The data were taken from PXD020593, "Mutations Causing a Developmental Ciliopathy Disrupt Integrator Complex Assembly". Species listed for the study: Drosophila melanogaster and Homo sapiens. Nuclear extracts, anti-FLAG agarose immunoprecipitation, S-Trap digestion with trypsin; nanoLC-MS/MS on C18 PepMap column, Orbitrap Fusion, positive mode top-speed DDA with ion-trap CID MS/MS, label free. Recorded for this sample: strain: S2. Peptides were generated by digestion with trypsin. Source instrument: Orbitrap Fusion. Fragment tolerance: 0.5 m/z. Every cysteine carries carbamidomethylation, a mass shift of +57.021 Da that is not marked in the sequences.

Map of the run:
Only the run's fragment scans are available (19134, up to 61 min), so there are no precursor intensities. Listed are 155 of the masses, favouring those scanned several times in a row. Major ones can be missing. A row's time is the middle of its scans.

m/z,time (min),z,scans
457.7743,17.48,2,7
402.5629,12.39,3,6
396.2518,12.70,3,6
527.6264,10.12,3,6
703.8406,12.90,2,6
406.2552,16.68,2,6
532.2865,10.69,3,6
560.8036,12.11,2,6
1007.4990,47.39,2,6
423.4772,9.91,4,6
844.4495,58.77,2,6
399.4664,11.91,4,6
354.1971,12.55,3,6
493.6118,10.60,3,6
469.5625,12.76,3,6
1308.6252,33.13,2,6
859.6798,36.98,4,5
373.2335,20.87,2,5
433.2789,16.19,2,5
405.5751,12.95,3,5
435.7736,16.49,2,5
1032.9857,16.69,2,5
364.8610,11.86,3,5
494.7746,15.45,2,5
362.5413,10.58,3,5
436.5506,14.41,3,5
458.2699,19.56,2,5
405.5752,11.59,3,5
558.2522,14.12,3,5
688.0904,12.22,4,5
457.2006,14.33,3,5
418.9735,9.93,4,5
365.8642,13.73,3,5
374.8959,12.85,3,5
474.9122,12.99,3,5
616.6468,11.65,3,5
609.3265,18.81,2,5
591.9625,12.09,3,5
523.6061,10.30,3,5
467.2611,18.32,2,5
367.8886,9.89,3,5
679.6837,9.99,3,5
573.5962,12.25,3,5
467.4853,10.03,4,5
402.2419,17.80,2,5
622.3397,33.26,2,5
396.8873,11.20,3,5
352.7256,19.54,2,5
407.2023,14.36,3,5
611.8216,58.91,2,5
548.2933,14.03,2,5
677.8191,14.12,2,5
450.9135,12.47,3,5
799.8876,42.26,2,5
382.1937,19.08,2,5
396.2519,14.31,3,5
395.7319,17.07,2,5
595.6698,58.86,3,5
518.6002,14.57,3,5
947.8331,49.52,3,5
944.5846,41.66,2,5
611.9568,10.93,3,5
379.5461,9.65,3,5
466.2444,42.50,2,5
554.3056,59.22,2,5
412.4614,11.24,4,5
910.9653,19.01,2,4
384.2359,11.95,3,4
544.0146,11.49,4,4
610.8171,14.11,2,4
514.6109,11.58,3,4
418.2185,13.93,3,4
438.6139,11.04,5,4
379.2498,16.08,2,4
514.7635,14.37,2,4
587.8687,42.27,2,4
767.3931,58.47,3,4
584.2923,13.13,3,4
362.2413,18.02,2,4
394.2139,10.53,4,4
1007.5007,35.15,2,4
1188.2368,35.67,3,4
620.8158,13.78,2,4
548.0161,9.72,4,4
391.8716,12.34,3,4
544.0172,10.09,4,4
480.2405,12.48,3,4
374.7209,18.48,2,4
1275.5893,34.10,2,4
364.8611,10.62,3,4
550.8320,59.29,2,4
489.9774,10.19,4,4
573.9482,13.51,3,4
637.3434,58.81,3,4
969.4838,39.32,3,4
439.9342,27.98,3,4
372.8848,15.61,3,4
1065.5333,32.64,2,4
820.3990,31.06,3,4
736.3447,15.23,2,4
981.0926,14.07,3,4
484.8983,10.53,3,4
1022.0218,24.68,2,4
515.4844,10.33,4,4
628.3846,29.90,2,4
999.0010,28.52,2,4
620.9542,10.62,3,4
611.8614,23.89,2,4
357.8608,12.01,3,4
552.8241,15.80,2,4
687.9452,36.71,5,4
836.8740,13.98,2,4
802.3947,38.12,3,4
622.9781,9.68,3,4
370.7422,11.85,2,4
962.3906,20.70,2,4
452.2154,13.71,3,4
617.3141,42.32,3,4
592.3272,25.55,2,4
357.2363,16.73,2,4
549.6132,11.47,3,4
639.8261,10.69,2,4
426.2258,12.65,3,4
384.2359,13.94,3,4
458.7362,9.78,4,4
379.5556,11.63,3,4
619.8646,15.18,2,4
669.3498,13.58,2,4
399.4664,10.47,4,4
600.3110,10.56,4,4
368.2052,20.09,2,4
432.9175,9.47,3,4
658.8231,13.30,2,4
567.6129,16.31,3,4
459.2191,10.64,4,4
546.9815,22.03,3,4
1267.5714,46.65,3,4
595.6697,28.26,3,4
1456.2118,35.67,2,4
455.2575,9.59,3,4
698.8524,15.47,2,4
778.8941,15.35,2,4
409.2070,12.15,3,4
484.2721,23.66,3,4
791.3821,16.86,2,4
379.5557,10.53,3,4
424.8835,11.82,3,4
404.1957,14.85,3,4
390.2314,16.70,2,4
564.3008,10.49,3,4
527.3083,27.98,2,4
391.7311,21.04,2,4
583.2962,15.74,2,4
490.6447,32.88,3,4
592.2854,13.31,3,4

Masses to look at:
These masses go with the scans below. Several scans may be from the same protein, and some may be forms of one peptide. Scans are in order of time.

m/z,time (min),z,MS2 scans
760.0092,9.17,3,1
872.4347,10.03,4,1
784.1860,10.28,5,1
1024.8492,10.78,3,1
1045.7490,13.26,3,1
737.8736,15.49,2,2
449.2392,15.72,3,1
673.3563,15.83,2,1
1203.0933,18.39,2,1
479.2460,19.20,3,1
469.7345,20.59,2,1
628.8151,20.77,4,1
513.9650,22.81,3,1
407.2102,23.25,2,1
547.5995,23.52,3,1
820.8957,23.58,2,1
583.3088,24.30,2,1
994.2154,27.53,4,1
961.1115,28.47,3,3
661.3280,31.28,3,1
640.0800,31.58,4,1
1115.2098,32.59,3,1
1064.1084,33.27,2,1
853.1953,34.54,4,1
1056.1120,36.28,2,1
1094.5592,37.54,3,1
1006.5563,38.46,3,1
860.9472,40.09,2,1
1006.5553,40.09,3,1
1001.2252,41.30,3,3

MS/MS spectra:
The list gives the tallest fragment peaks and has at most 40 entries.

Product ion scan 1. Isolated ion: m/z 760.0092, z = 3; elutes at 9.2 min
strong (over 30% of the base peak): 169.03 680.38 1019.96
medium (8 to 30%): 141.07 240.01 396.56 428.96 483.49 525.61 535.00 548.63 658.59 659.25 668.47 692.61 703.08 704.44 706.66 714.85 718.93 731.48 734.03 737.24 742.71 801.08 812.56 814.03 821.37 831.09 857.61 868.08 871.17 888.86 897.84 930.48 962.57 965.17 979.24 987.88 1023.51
Proposed peptide: no confident match

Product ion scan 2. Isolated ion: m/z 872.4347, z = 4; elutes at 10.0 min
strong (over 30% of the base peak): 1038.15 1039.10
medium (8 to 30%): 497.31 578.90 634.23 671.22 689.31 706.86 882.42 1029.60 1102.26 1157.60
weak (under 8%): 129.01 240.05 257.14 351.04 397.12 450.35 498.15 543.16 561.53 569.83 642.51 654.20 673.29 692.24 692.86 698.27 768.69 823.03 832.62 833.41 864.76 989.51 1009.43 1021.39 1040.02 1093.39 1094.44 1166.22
Proposed peptide: NGDKQQAGTQQQQPSQVQQQQAAQQQQPKPR (0.90)
Protein: Fragile X messenger ribonucleoprotein 1 homolog (Fmr1, Q9NFU0)
Annotated peaks: y4 = 497.31 | y8 = 1009.43 | y13++ = 768.69 | y14++ = 832.62 | y17++ = 989.51 | y18++ = 1038.15 | y19++ = 1102.26 | y20++ = 1166.22 | b5 = 543.16 | b6 = 671.22 | b11++ = 578.90 | b13++ = 706.86 | b4-H2O = 397.12 | b9-H2O or y15++ = 882.42

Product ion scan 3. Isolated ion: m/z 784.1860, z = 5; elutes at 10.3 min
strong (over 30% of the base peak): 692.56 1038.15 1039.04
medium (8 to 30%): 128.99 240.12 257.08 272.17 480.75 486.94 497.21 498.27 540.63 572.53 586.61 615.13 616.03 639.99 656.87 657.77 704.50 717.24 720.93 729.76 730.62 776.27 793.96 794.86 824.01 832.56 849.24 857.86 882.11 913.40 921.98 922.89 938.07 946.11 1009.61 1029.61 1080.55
Against scan 2, this peptide measures about 430.18 Da heavier. Shared peaks include scan 2's y4, y8, y14++ and y18++. Moved by the same mass, divided by the ion's charge: scan 2's b11++ to 793.96 (b15++ here), b13++ to 921.98 (b17++ here).
Proposed peptide: DASRN[+0.9840]GDKQQAGTQQQQPSQVQQQQAAQQQQPKPR (0.85)
Protein: Fragile X messenger ribonucleoprotein 1 homolog (Fmr1, Q9NFU0)
Annotated peaks: y2 = 272.17 | y4 = 497.21 | y8 = 1009.61 | y9 = 1080.55 | y12++ = 704.50 | y14++ = 832.56 | y15++ = 882.11 | y16++ = 946.11 | y18++ = 1038.15 | y18+++ = 692.56 | b7 = 717.24 | b14++ = 729.76 | b15++ = 793.96 | b16++ = 857.86 | b17++ = 921.98 | b17+++ or b12++ = 615.13

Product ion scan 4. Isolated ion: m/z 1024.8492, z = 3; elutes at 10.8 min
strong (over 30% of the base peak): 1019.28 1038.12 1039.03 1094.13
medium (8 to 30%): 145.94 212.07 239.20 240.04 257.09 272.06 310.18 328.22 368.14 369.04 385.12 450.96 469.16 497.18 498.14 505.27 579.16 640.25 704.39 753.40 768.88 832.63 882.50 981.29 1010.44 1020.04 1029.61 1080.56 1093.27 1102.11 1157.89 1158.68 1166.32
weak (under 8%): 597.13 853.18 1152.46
Against scan 2, this peptide measures about 414.18 Da lighter. Shared peaks include scan 2's y4, y13++, y14++, y18++, y19++ and y20++. Moved by the same mass: scan 2's b6 to 257.09 (b2 here).
Proposed peptide: QQAGTQQQQPSQVQQQQAAQQQQPKPR (0.99)
Protein: Fragile X messenger ribonucleoprotein 1 homolog (Fmr1, Q9NFU0)
Annotated peaks: y2 = 272.06 | y4 = 497.18 | y6 = 753.40 | y8++ = 505.27 | y9 = 1080.56 | y11++ = 640.25 | y12++ = 704.39 | y13++ = 768.88 | y14++ = 832.63 | y18++ = 1038.12 | y19++ = 1102.11 | y20++ = 1166.32 | b2 = 257.09 | b3 = 328.22 | b4 = 385.12 | y19-H2O++ = 1093.27 | b3-H2O = 310.18 | b4-NH3 = 368.14 | b5-NH3 = 469.16 | b6-NH3 = 597.13 | b21-NH3++ = 1152.46 | y4 iso1 = 498.14

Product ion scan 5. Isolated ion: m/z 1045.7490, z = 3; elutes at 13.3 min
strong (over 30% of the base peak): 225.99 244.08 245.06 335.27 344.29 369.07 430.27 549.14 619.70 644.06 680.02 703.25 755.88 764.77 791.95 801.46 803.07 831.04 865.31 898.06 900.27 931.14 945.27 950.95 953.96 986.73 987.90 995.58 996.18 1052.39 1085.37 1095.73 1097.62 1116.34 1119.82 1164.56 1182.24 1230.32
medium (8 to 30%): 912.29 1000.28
Proposed peptide: not identified

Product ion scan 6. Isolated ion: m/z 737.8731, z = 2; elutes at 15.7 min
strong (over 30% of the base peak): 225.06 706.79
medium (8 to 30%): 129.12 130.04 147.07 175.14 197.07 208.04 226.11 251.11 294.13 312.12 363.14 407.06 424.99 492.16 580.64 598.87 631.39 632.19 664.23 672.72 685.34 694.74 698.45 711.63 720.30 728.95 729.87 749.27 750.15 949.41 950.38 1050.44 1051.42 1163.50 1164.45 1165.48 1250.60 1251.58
Proposed peptide: SHSLTSIGSIESEK (0.99)
Protein: LD24714p (Prp40, Q9VQK5)
Annotated peaks: y1 = 147.07 | y3 = 363.14 | y4 = 492.16 | y7 = 749.27 | y9 = 949.41 | y10 = 1050.44 | y11 = 1163.50 | y12 = 1250.60 | b2 = 225.06 | b3 = 312.12 | y1-H2O = 129.12 | y13-H2O++ = 685.34 | b2-NH3 = 208.04 | b3-H2O = 294.13 | a2 = 197.07 | parent-H2O++ = 728.95 | y7 iso1 = 750.15 | y9 iso1 = 950.38 | y10 iso1 = 1051.42

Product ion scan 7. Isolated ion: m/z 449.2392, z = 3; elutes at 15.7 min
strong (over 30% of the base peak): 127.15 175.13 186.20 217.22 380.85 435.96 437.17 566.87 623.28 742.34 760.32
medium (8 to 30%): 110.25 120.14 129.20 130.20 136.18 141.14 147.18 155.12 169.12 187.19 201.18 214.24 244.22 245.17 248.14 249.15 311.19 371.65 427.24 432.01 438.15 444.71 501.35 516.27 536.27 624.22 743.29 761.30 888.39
Proposed peptide: NVMLQHSVYVR (0.99)
Protein: Hyrax (hyx, Q9VHI1)
Annotated peaks: y1 = 175.13 | y3 = 437.17 | y4 = 536.27 | y5 = 623.28 | y6 = 760.32 | y6++ = 380.85 | y7 = 888.39 | y7++ = 444.71 | y8++ = 501.35 | y9++ = 566.87 | y6-H2O++ = 371.65 | a2 = 186.20 | y5 iso1 = 624.22 | y6 iso1 = 761.30

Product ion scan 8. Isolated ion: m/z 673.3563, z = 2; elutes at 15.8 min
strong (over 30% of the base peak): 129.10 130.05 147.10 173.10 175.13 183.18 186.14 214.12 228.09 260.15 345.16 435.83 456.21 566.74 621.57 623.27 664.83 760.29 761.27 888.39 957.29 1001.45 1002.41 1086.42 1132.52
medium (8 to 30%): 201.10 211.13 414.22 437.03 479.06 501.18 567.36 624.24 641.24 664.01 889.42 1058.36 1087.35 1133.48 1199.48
Same neutral mass as scan 7, at another charge and at about the same time. Shared peaks include scan 7's y1, y5, y6, y7, y8++ and y9++.
Proposed peptide: NVMLQHSVYVR (0.99)
Protein: Hyrax (hyx, Q9VHI1)
Annotated peaks: y1 = 175.13 | y5 = 623.27 | y6 = 760.29 | y7 = 888.39 | y8 = 1001.45 | y8++ = 501.18 | y9 = 1132.52 | y9++ = 566.74 | b2 = 214.12 | b3 = 345.16 | a2 = 186.14 | parent-H2O++ = 664.01 | y5 iso1 = 624.24 | y6 iso1 = 761.27 | y7 iso1 = 889.42 | y8 iso1 = 1002.41 | y9 iso1 = 1133.48

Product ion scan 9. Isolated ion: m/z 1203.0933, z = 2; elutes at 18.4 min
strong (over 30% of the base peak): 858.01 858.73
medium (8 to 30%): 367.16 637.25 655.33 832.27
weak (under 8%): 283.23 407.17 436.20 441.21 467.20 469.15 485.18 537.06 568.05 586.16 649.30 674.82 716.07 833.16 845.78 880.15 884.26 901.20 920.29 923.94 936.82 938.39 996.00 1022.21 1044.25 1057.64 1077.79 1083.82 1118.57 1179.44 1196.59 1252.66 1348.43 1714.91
Proposed peptide: STINSTSPPATPSSSASPGSTLTTR (0.60)
Protein: choline-phosphate cytidylyltransferase (Pcyt1, Q7K4C7), if the peptide is right
Annotated peaks: y8 = 832.27 | y11 = 1077.79 | y14++ = 674.82 | y18 = 1714.91 | y18++ = 858.01 | b11 = 1057.64 | b5-H2O = 485.18 | b6-H2O = 586.16 | b10-H2O = 938.39 | y8 iso1 = 833.16

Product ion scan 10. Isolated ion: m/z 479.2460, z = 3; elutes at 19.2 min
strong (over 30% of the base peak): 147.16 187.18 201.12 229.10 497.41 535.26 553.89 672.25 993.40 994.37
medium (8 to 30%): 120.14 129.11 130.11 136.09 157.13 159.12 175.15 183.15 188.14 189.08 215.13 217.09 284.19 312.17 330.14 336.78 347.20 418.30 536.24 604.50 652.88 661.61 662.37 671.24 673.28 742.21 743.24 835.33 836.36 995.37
Proposed peptide: IDTLGTYHGMSLK (0.99)
Protein: Hyrax (hyx, Q9VHI1)
Annotated peaks: y1 = 147.16 | y3 = 347.20 | y5 = 535.26 | y6 = 672.25 | y6++ = 336.78 | y7 = 835.33 | y7++ = 418.30 | y9 = 993.40 | y9++ = 497.41 | y10++ = 553.89 | y11++ = 604.50 | y12++ = 661.61 | b2 = 229.10 | b3 = 330.14 | y1-H2O = 129.11 | y12-H2O++ = 652.88 | b3-H2O = 312.17 | a2 = 201.12 | immonium Y = 136.09 | y5 iso1 = 536.24 | y6 iso1 = 673.28 | y9 iso1 = 994.37

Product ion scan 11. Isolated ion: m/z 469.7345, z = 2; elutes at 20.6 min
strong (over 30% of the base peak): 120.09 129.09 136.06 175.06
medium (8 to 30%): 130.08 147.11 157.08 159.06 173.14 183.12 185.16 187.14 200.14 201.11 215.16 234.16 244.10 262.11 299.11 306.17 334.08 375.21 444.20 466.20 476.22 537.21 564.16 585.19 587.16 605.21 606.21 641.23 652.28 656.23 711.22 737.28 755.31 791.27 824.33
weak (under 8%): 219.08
Proposed peptide: FWETLDK (0.99)
Protein: Hyrax (hyx, Q9VHI1)
Annotated peaks: y1 = 147.11 | y2 = 262.11 | y3 = 375.21 | y4 = 476.22 | y5 = 605.21 | y6 = 791.27 | b2 = 334.08 | b4 = 564.16 | y1-H2O = 129.09 | y2-H2O = 244.10 | a2 = 306.17 | immonium W = 159.06 | y5 iso1 = 606.21

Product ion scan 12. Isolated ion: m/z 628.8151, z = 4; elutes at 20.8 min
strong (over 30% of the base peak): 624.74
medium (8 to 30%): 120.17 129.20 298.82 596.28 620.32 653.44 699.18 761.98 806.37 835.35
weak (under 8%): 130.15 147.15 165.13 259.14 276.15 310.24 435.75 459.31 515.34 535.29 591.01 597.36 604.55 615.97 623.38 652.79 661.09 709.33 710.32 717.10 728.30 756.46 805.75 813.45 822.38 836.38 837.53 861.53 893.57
Relative to scan 10, this peptide measures about 1076.52 Da heavier. Recurring here: that scan's y1, y5, y7 and y11++.
Proposed peptide: QKEETEGFKIDTLGTYHGMSLK (0.90)
Protein: Hyrax (hyx, Q9VHI1)
Annotated peaks: y1 = 147.15 | y5 = 535.29 | y7 = 835.35 | y11++ = 604.55 | b4 = 515.34 | b11++ = 653.44 | b6-NH3 = 728.30 | b2++ or y1-H2O = 129.20 | b10++ or y11-NH3++ = 596.28 | immonium F = 120.17 | y7 iso1 = 836.38

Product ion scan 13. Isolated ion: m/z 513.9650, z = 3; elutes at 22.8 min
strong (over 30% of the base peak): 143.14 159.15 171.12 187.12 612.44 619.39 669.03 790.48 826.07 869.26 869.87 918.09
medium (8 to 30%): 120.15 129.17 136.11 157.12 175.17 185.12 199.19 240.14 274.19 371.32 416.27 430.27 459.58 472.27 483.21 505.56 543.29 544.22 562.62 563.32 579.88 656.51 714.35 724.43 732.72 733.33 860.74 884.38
Proposed peptide: RPTGLCGAALLIAAR (0.90)
Protein: B-related factor 1 (Brf, Q9NB72)
Annotated peaks: y1 = 175.17 | y3++ = 159.15 | y4 = 430.27 | y5 = 543.29 | y6 = 656.51 | b9 = 884.38 | b12++ = 612.44 | y1-H2O = 157.12 | b7-H2O = 724.43 | a1 = 129.17

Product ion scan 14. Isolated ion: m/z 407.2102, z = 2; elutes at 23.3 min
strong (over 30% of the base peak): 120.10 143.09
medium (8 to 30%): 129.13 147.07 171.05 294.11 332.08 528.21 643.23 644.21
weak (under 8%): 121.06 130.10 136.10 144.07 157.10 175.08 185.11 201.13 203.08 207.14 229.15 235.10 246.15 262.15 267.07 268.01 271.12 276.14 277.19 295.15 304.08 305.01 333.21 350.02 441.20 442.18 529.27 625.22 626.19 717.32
Proposed peptide: GIDSFFK (0.90)
Protein: Replication factor C subunit 1 (Gnf1, P35600)
Annotated peaks: y1 = 147.07 | y2 = 294.11 | y3 = 441.20 | y4 = 528.21 | y5 = 643.23 | b2 = 171.05 | y1-H2O = 129.13 | y2-H2O = 276.14 | y5-H2O = 625.22 | a2 = 143.09 | immonium F = 120.10 | y3 iso1 = 442.18 | y4 iso1 = 529.27 | y5 iso1 = 644.21

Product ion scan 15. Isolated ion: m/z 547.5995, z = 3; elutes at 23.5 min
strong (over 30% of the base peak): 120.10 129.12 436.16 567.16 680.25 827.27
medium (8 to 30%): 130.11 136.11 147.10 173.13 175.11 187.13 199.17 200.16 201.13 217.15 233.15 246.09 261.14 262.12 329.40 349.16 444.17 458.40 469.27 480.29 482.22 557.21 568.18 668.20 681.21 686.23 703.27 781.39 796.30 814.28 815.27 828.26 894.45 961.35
Proposed peptide: AKEDLEQFLMSSDK (0.99)
Protein: LD24714p (Prp40, Q9VQK5)
Annotated peaks: y1 = 147.10 | y2 = 262.12 | y3 = 349.16 | y3++ = 175.11 | y4 = 436.16 | y5 = 567.16 | y6 = 680.25 | y7 = 827.27 | b4 = 444.17 | b5 = 557.21 | b6 = 686.23 | b7 = 814.28 | b8 = 961.35 | y1-H2O = 129.12 | y8-H2O++ = 469.27 | b6-H2O = 668.20 | b7-H2O = 796.30 | immonium F = 120.10 | y5 iso1 = 568.18 | y6 iso1 = 681.21 | b7 iso1 = 815.27 | y7 iso1 = 828.26

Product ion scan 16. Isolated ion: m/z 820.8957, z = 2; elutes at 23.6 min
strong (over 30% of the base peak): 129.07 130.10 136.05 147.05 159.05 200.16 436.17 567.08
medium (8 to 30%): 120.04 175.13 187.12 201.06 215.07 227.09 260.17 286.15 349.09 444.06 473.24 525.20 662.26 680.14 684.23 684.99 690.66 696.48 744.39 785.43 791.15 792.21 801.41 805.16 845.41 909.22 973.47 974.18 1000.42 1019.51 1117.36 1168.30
Same neutral mass as scan 15, at another charge and at about the same time. Recurring here: that scan's b4, y1, y3, y4, y5 and y6.
Proposed peptide: AKEDLEQFLMSSDK (0.99)
Protein: LD24714p (Prp40, Q9VQK5)
Annotated peaks: y1 = 147.05 | y3 = 349.09 | y4 = 436.17 | y5 = 567.08 | y6 = 680.14 | y13++ = 785.43 | b2 = 200.16 | b4 = 444.06 | y1-H2O = 129.07 | y6-H2O = 662.26 | immonium F = 120.04

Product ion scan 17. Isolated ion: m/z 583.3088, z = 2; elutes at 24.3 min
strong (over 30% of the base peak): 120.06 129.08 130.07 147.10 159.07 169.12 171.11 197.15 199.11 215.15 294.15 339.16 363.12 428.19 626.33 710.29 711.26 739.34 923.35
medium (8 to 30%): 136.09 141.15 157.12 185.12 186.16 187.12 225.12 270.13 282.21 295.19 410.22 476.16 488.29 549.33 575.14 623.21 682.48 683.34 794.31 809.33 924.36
Proposed peptide: ELNVSFLSEK (0.99)
Protein: choline-phosphate cytidylyltransferase (Pcyt1, Q7K4C7)
Annotated peaks: y1 = 147.10 | y3 = 363.12 | y4 = 476.16 | y5 = 623.21 | y6 = 710.29 | y7 = 809.33 | y8 = 923.35 | y1-H2O = 129.08 | b2-H2O = 225.12 | b3-H2O = 339.16 | a2 = 215.15 | a4 = 428.19 | immonium F = 120.06 | y6 iso1 = 711.26 | y8 iso1 = 924.36

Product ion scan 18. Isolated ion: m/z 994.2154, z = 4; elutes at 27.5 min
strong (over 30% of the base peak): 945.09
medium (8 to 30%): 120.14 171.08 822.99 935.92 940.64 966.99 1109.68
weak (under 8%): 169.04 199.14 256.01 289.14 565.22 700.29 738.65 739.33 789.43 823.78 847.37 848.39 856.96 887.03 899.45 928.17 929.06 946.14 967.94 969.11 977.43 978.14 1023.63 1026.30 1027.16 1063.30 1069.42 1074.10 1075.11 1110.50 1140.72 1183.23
Proposed peptide: VVPASTSQQFFSGASDFATICKPAPYSHDEEAMLER (0.90)
Protein: choline-phosphate cytidylyltransferase (Pcyt1, Q7K4C7)
Annotated peaks: y9++ = 565.22 | y14++ = 822.99 | y15++ = 887.03 | y16++ = 966.99 | y17++ = 1023.63 | y18++ = 1074.10 | y19++ = 1109.68 | y20++ = 1183.23 | y27+++ = 1026.30 | y30+++ = 1140.72 | b2 = 199.14 | a2 = 171.08 | immonium F = 120.14

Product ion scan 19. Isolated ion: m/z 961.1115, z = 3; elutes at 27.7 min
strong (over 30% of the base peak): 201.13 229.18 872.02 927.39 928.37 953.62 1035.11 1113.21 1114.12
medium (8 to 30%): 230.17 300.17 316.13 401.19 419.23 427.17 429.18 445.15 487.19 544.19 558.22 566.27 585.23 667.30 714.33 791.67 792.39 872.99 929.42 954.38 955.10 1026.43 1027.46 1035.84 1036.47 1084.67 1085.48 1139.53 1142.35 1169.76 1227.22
Proposed peptide: no peptide assigned

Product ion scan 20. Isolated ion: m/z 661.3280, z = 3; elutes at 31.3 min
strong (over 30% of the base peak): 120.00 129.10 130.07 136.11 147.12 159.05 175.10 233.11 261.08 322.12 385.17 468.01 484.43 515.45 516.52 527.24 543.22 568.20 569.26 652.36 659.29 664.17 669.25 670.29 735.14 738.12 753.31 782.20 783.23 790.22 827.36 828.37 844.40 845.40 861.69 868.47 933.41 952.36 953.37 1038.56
Proposed peptide: QQQQQQRQQQQQNQR (0.50)
Protein: HDC18875 (HDC18875, Q6IIC9), if the peptide is right
Annotated peaks: y1 = 175.10 | b3 = 385.17 | b8++ or y4-H2O = 527.24

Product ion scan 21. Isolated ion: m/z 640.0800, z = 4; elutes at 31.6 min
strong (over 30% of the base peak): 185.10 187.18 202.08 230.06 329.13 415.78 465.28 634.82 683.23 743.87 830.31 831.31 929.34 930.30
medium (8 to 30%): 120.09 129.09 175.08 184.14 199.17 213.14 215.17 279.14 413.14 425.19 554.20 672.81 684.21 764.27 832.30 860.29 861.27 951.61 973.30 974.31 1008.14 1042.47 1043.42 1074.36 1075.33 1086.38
Proposed peptide: NDVTLLGMDKEDALIVFEEHIR (0.99)
Protein: LD24714p (Prp40, Q9VQK5)
Annotated peaks: y1 = 175.08 | y3 = 425.19 | y3++ = 213.14 | y4 = 554.20 | y5 = 683.23 | y6 = 830.31 | y6++ = 415.78 | y7 = 929.34 | y7++ = 465.28 | y8 = 1042.47 | y16++ = 951.61 | y17++ = 1008.14 | y19+++ = 743.87 | b2 = 230.06 | b3 = 329.13 | b4-NH3 = 413.14 | a2 = 202.08 | immonium F = 120.09 | y5 iso1 = 684.21 | y6 iso1 = 831.31 | y7 iso1 = 930.30 | y8 iso1 = 1043.42

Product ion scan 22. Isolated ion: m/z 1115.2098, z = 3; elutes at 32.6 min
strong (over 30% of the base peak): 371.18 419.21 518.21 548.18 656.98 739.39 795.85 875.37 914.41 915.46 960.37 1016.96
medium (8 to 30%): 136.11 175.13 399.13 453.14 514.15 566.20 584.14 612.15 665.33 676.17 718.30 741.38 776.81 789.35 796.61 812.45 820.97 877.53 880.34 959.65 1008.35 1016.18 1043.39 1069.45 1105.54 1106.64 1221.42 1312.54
Proposed peptide: IPVEEALAHPYLEQYYDPGDEPVAEVPFR (0.90)
Protein: Mitogen-activated protein kinase ERK-A (rl, P40417)
Annotated peaks: y1 = 175.13 | y3 = 419.21 | y4 = 518.21 | y6 = 718.30 | y8 = 914.41 | y9 = 1043.39 | y12 = 1312.54 | y12++ = 656.98 | b9 = 960.37 | b17++ = 1016.96 | y14++ or b14++ = 795.85 | b15++ or y15++ = 877.53 | immonium Y = 136.11 | y8 iso1 = 915.46

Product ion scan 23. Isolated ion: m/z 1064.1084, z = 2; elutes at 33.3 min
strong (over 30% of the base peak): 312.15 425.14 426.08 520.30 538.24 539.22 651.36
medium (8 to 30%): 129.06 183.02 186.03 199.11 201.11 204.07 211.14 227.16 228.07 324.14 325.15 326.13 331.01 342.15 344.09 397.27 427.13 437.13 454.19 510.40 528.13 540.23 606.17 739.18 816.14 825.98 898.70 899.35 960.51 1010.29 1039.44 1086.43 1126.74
Proposed peptide: TPIIIIPSANTSLITM[+15.9949]LNAK (0.90)
Protein: Hyrax (hyx, Q9VHI1)
Annotated peaks: b2 = 199.11 | b3 = 312.15 | b4 = 425.14 | b5 = 538.24 | b6 = 651.36 | y1-H2O = 129.06 | y2-NH3 = 201.11 | b5-H2O = 520.30 | a4 = 397.27 | b5 iso1 = 539.22

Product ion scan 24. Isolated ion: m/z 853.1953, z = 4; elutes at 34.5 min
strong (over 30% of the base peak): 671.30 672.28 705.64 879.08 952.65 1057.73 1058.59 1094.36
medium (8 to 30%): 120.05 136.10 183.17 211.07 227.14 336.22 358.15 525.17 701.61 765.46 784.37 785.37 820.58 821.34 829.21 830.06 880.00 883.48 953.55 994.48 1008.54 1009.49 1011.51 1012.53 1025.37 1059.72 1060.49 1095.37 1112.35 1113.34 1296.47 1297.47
Proposed peptide: SDLFFHDYSLAPLFVQQNYLQVLPQGNKK (0.90)
Protein: Replication factor C subunit 1 (Gnf1, P35600)
Annotated peaks: y6 = 671.30 | y6++ = 336.22 | y7 = 784.37 | y8 = 883.48 | y9 = 1011.51 | y12++ = 701.61 | y13++ = 765.46 | y14++ = 829.21 | y15++ = 879.08 | y16++ = 952.65 | y17++ = 1009.49 | y18++ = 1057.73 | y18+++ = 705.64 | b8 = 1025.37 | b9 = 1112.35 | b11 = 1296.47 | y9-NH3 = 994.48 | b9-H2O = 1094.36 | immonium F = 120.05 | immonium Y = 136.10 | y6 iso1 = 672.28 | y7 iso1 = 785.37 | y9 iso1 = 1012.53 | b9-H2O iso1 = 1095.37 | b9 iso1 = 1113.34

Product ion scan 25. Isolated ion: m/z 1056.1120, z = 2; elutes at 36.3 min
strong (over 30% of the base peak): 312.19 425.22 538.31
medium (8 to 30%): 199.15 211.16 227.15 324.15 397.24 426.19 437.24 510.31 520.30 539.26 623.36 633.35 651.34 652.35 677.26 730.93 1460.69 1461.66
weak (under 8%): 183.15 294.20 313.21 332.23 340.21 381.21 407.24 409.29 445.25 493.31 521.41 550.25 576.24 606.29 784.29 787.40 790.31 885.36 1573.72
Relative to scan 23, this peptide measures about 15.99 Da lighter. The peaks in common include that scan's b2, b3, b4, b5 and b6.
Proposed peptide: TPIIIIPSANTSLITMLNAK (0.99)
Protein: Hyrax (hyx, Q9VHI1)
Annotated peaks: y3 = 332.23 | y4 = 445.25 | y5 = 576.24 | y6 = 677.26 | y7 = 790.31 | y14 = 1460.69 | y14++ = 730.93 | y15 = 1573.72 | y15++ = 787.40 | b2 = 199.15 | b3 = 312.19 | b4 = 425.22 | b5 = 538.31 | b6 = 651.34 | y8-H2O = 885.36 | b3-H2O = 294.20 | b4-H2O = 407.24 | b5-H2O = 520.30 | b6-H2O = 633.35 | a4 = 397.24 | a5 = 510.31 | a6 = 623.36 | b4 iso1 = 426.19 | b5-H2O iso1 = 521.41 | b5 iso1 = 539.26 | b6 iso1 = 652.35 | y14 iso1 = 1461.66

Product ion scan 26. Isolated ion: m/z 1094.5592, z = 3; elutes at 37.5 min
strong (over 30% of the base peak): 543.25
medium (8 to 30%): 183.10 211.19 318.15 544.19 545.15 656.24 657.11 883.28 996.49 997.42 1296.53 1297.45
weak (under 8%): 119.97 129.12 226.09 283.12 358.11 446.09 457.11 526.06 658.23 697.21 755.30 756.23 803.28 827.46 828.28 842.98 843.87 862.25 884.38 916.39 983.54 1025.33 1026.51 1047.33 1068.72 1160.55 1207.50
Compared with scan 24, the neutral mass is about 128.10 Da lighter. Recurring here: that scan's b8 and b11. Moved by the same mass: that scan's y6 to 543.25 (y5 here), y7 to 656.24 (y6 here), y8 to 755.30 (y7 here), y9 to 883.28 (y8 here).
Proposed peptide: SDLFFHDYSLAPLFVQQNYLQVLPQGNK (0.90)
Protein: Replication factor C subunit 1 (Gnf1, P35600)
Annotated peaks: y3 = 318.15 | y4 = 446.09 | y5 = 543.25 | y6 = 656.24 | y7 = 755.30 | y8 = 883.28 | y9 = 996.49 | b7 = 862.25 | b8 = 1025.33 | b11 = 1296.53 | b12++ = 697.21 | b14++ = 827.46 | b10-H2O = 1207.50 | a8 = 997.42 | immonium F = 119.97 | y5 iso1 = 544.19 | y6 iso1 = 657.11 | y8 iso1 = 884.38

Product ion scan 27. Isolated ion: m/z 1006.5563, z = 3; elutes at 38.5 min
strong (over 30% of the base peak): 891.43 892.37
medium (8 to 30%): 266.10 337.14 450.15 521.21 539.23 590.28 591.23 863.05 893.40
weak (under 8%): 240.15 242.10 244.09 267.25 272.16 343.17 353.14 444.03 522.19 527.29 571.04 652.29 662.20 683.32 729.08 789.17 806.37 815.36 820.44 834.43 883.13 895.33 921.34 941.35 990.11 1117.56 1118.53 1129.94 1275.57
Proposed peptide: AVAAMTSSSLAGM[+15.9949]VPPAALASILPAALPVAPR (0.85)
Protein: LD24714p (Prp40, Q9VQK5)
Annotated peaks: y2 = 272.16 | y3 = 343.17 | y5 = 539.23 | y6 = 652.29 | y9 = 891.43 | y11 = 1117.56 | b3 = 242.10 | b5 = 444.03 | b18++ = 815.36 | y5-H2O = 521.21 | b6-H2O = 527.29 | y18++ or b19-H2O++ = 863.05 | y9 iso1 = 892.37

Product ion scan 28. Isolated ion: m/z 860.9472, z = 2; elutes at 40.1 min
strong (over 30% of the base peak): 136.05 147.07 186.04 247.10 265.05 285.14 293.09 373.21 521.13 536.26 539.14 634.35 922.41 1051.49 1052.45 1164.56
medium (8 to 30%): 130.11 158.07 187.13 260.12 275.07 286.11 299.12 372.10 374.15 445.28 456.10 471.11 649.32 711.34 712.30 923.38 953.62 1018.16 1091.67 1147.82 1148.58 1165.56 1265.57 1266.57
Proposed peptide: EYYTLECLLYLLK (0.99)
Protein: Hyrax (hyx, Q9VHI1)
Annotated peaks: y1 = 147.07 | y2 = 260.12 | y3 = 373.21 | y4 = 536.26 | y5 = 649.32 | y7 = 922.41 | y8 = 1051.49 | y9 = 1164.56 | y10 = 1265.57 | b2 = 293.09 | b3 = 456.10 | b2-H2O = 275.07 | b4-H2O = 539.14 | a2 = 265.05 | immonium Y = 136.05 | y7 iso1 = 923.38 | y8 iso1 = 1052.45 | y9 iso1 = 1165.56 | y10 iso1 = 1266.57

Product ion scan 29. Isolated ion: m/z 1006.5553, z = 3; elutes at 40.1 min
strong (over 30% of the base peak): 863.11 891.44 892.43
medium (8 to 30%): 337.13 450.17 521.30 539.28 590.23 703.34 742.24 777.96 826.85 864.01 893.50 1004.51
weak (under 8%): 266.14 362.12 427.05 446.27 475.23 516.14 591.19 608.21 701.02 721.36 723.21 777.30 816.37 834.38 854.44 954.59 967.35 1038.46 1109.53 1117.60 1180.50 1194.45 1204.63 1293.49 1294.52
Proposed peptide: AVAAM[+15.9949]TSSSLAGMVPPAALASILPAALPVAPR (0.50); AVAAMTSSSLAGM[+15.9949]VPPAALASILPAALPVAPR (0.40)
Too few site-determining ions to place the modification firmly.
Protein: LD24714p (Prp40, Q9VQK5)
Annotated peaks (top candidate): y5 = 539.28 | y7++ = 362.12 | y9 = 891.44 | y9++ = 446.27 | y10 = 1004.51 | y11 = 1117.60 | y12 = 1204.63 | y18++ = 863.11 | b13 = 1194.45 | b14 = 1293.49 | y5-H2O = 521.30 | y8-NH3 = 777.30 | y9 iso1 = 892.43 | b14 iso1 = 1294.52

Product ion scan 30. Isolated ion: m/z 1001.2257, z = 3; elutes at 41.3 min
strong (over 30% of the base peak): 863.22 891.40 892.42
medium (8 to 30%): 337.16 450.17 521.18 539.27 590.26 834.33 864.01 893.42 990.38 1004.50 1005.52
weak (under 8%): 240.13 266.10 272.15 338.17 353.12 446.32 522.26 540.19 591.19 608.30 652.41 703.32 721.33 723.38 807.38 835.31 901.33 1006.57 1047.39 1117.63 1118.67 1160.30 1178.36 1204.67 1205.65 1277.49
Compared with scan 27, the neutral mass is about 15.99 Da lighter. Shared peaks include that scan's y2, y5, y6, y9 and y11. Shifted by that mass, divided by the ion's charge: that scan's b18++ to 807.38.
Proposed peptide: AVAAMTSSSLAGMVPPAALASILPAALPVAPR (0.90)
Protein: LD24714p (Prp40, Q9VQK5)
Annotated peaks: y2 = 272.15 | y5 = 539.27 | y6 = 652.41 | y7 = 723.38 | y9 = 891.40 | y9++ = 446.32 | y10 = 1004.50 | y11 = 1117.63 | y12 = 1204.67 | y18++ = 863.22 | b11 = 990.38 | b12 = 1047.39 | b13 = 1178.36 | b14 = 1277.49 | b18++ = 807.38 | y5-H2O = 521.18 | b10-H2O = 901.33 | y5 iso1 = 540.19 | y9 iso1 = 892.42 | y10 iso1 = 1005.52 | y12 iso1 = 1205.65

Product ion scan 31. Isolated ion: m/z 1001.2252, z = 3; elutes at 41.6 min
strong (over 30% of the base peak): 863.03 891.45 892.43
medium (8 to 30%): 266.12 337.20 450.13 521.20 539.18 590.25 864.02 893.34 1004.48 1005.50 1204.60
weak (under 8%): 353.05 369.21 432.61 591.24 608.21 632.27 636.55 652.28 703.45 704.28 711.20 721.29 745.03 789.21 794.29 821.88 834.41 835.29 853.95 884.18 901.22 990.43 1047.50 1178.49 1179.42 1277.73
Same precursor as scan 30 and at about the same time. The peaks in common include scan 30's b12, b13, y5, y6, y9, y10, y12 and y18++.
Proposed peptide: AVAAMTSSSLAGMVPPAALASILPAALPVAPR (0.90)
Protein: LD24714p (Prp40, Q9VQK5)
Annotated peaks: y5 = 539.18 | y6 = 652.28 | y8 = 794.29 | y9 = 891.45 | y10 = 1004.48 | y12 = 1204.60 | y18++ = 863.03 | b7 = 632.27 | b11 = 990.43 | b12 = 1047.50 | b13 = 1178.49 | y5-H2O = 521.20 | y18-H2O++ = 853.95 | y9 iso1 = 892.43 | y10 iso1 = 1005.50 | b13 iso1 = 1179.42

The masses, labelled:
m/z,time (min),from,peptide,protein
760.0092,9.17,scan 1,unlabelled,-
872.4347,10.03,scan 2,NGDKQQAGTQQQQPSQVQQQQAAQQQQPKPR,Fmr1
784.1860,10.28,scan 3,DASRN[+0.9840]GDKQQAGTQQQQPSQVQQQQAAQQQQPKPR,Fmr1
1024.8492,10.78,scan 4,QQAGTQQQQPSQVQQQQAAQQQQPKPR,Fmr1
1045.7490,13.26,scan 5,unlabelled,-
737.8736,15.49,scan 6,SHSLTSIGSIESEK,Prp40
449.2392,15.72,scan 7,NVMLQHSVYVR,hyx
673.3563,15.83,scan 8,NVMLQHSVYVR,hyx
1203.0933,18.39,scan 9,STINSTSPPATPSSSASPGSTLTTR (uncertain),"Pcyt1, if the peptide is right"
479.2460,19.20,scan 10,IDTLGTYHGMSLK,hyx
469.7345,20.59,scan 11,FWETLDK,hyx
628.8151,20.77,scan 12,QKEETEGFKIDTLGTYHGMSLK,hyx
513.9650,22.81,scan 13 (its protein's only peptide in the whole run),RPTGLCGAALLIAAR,Brf (rests on one peptide)
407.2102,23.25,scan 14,GIDSFFK,Gnf1
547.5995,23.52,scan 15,AKEDLEQFLMSSDK,Prp40
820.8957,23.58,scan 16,AKEDLEQFLMSSDK,Prp40
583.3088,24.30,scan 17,ELNVSFLSEK,Pcyt1
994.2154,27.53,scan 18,VVPASTSQQFFSGASDFATICKPAPYSHDEEAMLER,Pcyt1
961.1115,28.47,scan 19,unlabelled,-
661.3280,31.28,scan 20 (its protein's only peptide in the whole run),QQQQQQRQQQQQNQR (uncertain),"HDC18875 (Q6IIC9), if the peptide is right (rests on one peptide)"
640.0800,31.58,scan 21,NDVTLLGMDKEDALIVFEEHIR,Prp40
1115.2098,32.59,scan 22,IPVEEALAHPYLEQYYDPGDEPVAEVPFR,rl
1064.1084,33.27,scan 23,TPIIIIPSANTSLITM[+15.9949]LNAK,hyx
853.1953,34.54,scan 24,SDLFFHDYSLAPLFVQQNYLQVLPQGNKK,Gnf1
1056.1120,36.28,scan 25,TPIIIIPSANTSLITMLNAK,hyx
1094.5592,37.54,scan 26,SDLFFHDYSLAPLFVQQNYLQVLPQGNK,Gnf1
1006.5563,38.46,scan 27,AVAAMTSSSLAGM[+15.9949]VPPAALASILPAALPVAPR,Prp40
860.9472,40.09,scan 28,EYYTLECLLYLLK,hyx
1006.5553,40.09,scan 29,AVAAM[+15.9949]TSSSLAGMVPPAALASILPAALPVAPR (site uncertain),Prp40
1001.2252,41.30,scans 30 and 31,AVAAMTSSSLAGMVPPAALASILPAALPVAPR,Prp40

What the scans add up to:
- Scans 2, 3 and 4: 3 peptides of Fragile X messenger ribonucleoprotein 1 homolog (Fmr1, Q9NFU0). These scans cover residues 617-651 of its 684 residues.
- Scans 6, 15, 16, 21, 27, 29, 30 and 31: 4 peptides of LD24714p (Prp40, Q9VQK5). These scans cover residues 143-174, 299-312, 401-422 and 685-698 of its 806 residues.
- Scans 7, 8, 10, 11, 12, 23, 25 and 28: 6 peptides of Hyrax (hyx, Q9VHI1). These scans cover residues 53-76, 301-322, 378-397 and 521-527 of its 538 residues.
- Scans 14, 24 and 26: 3 peptides of Replication factor C subunit 1 (Gnf1, P35600). These scans cover residues 4-10 and 701-729 of its 986 residues.
- Scans 17 and 18: 2 peptides of choline-phosphate cytidylyltransferase (Pcyt1, Q7K4C7). These scans cover residues 148-183 and 358-367 of its 526 residues. Scan 9 may belong here too.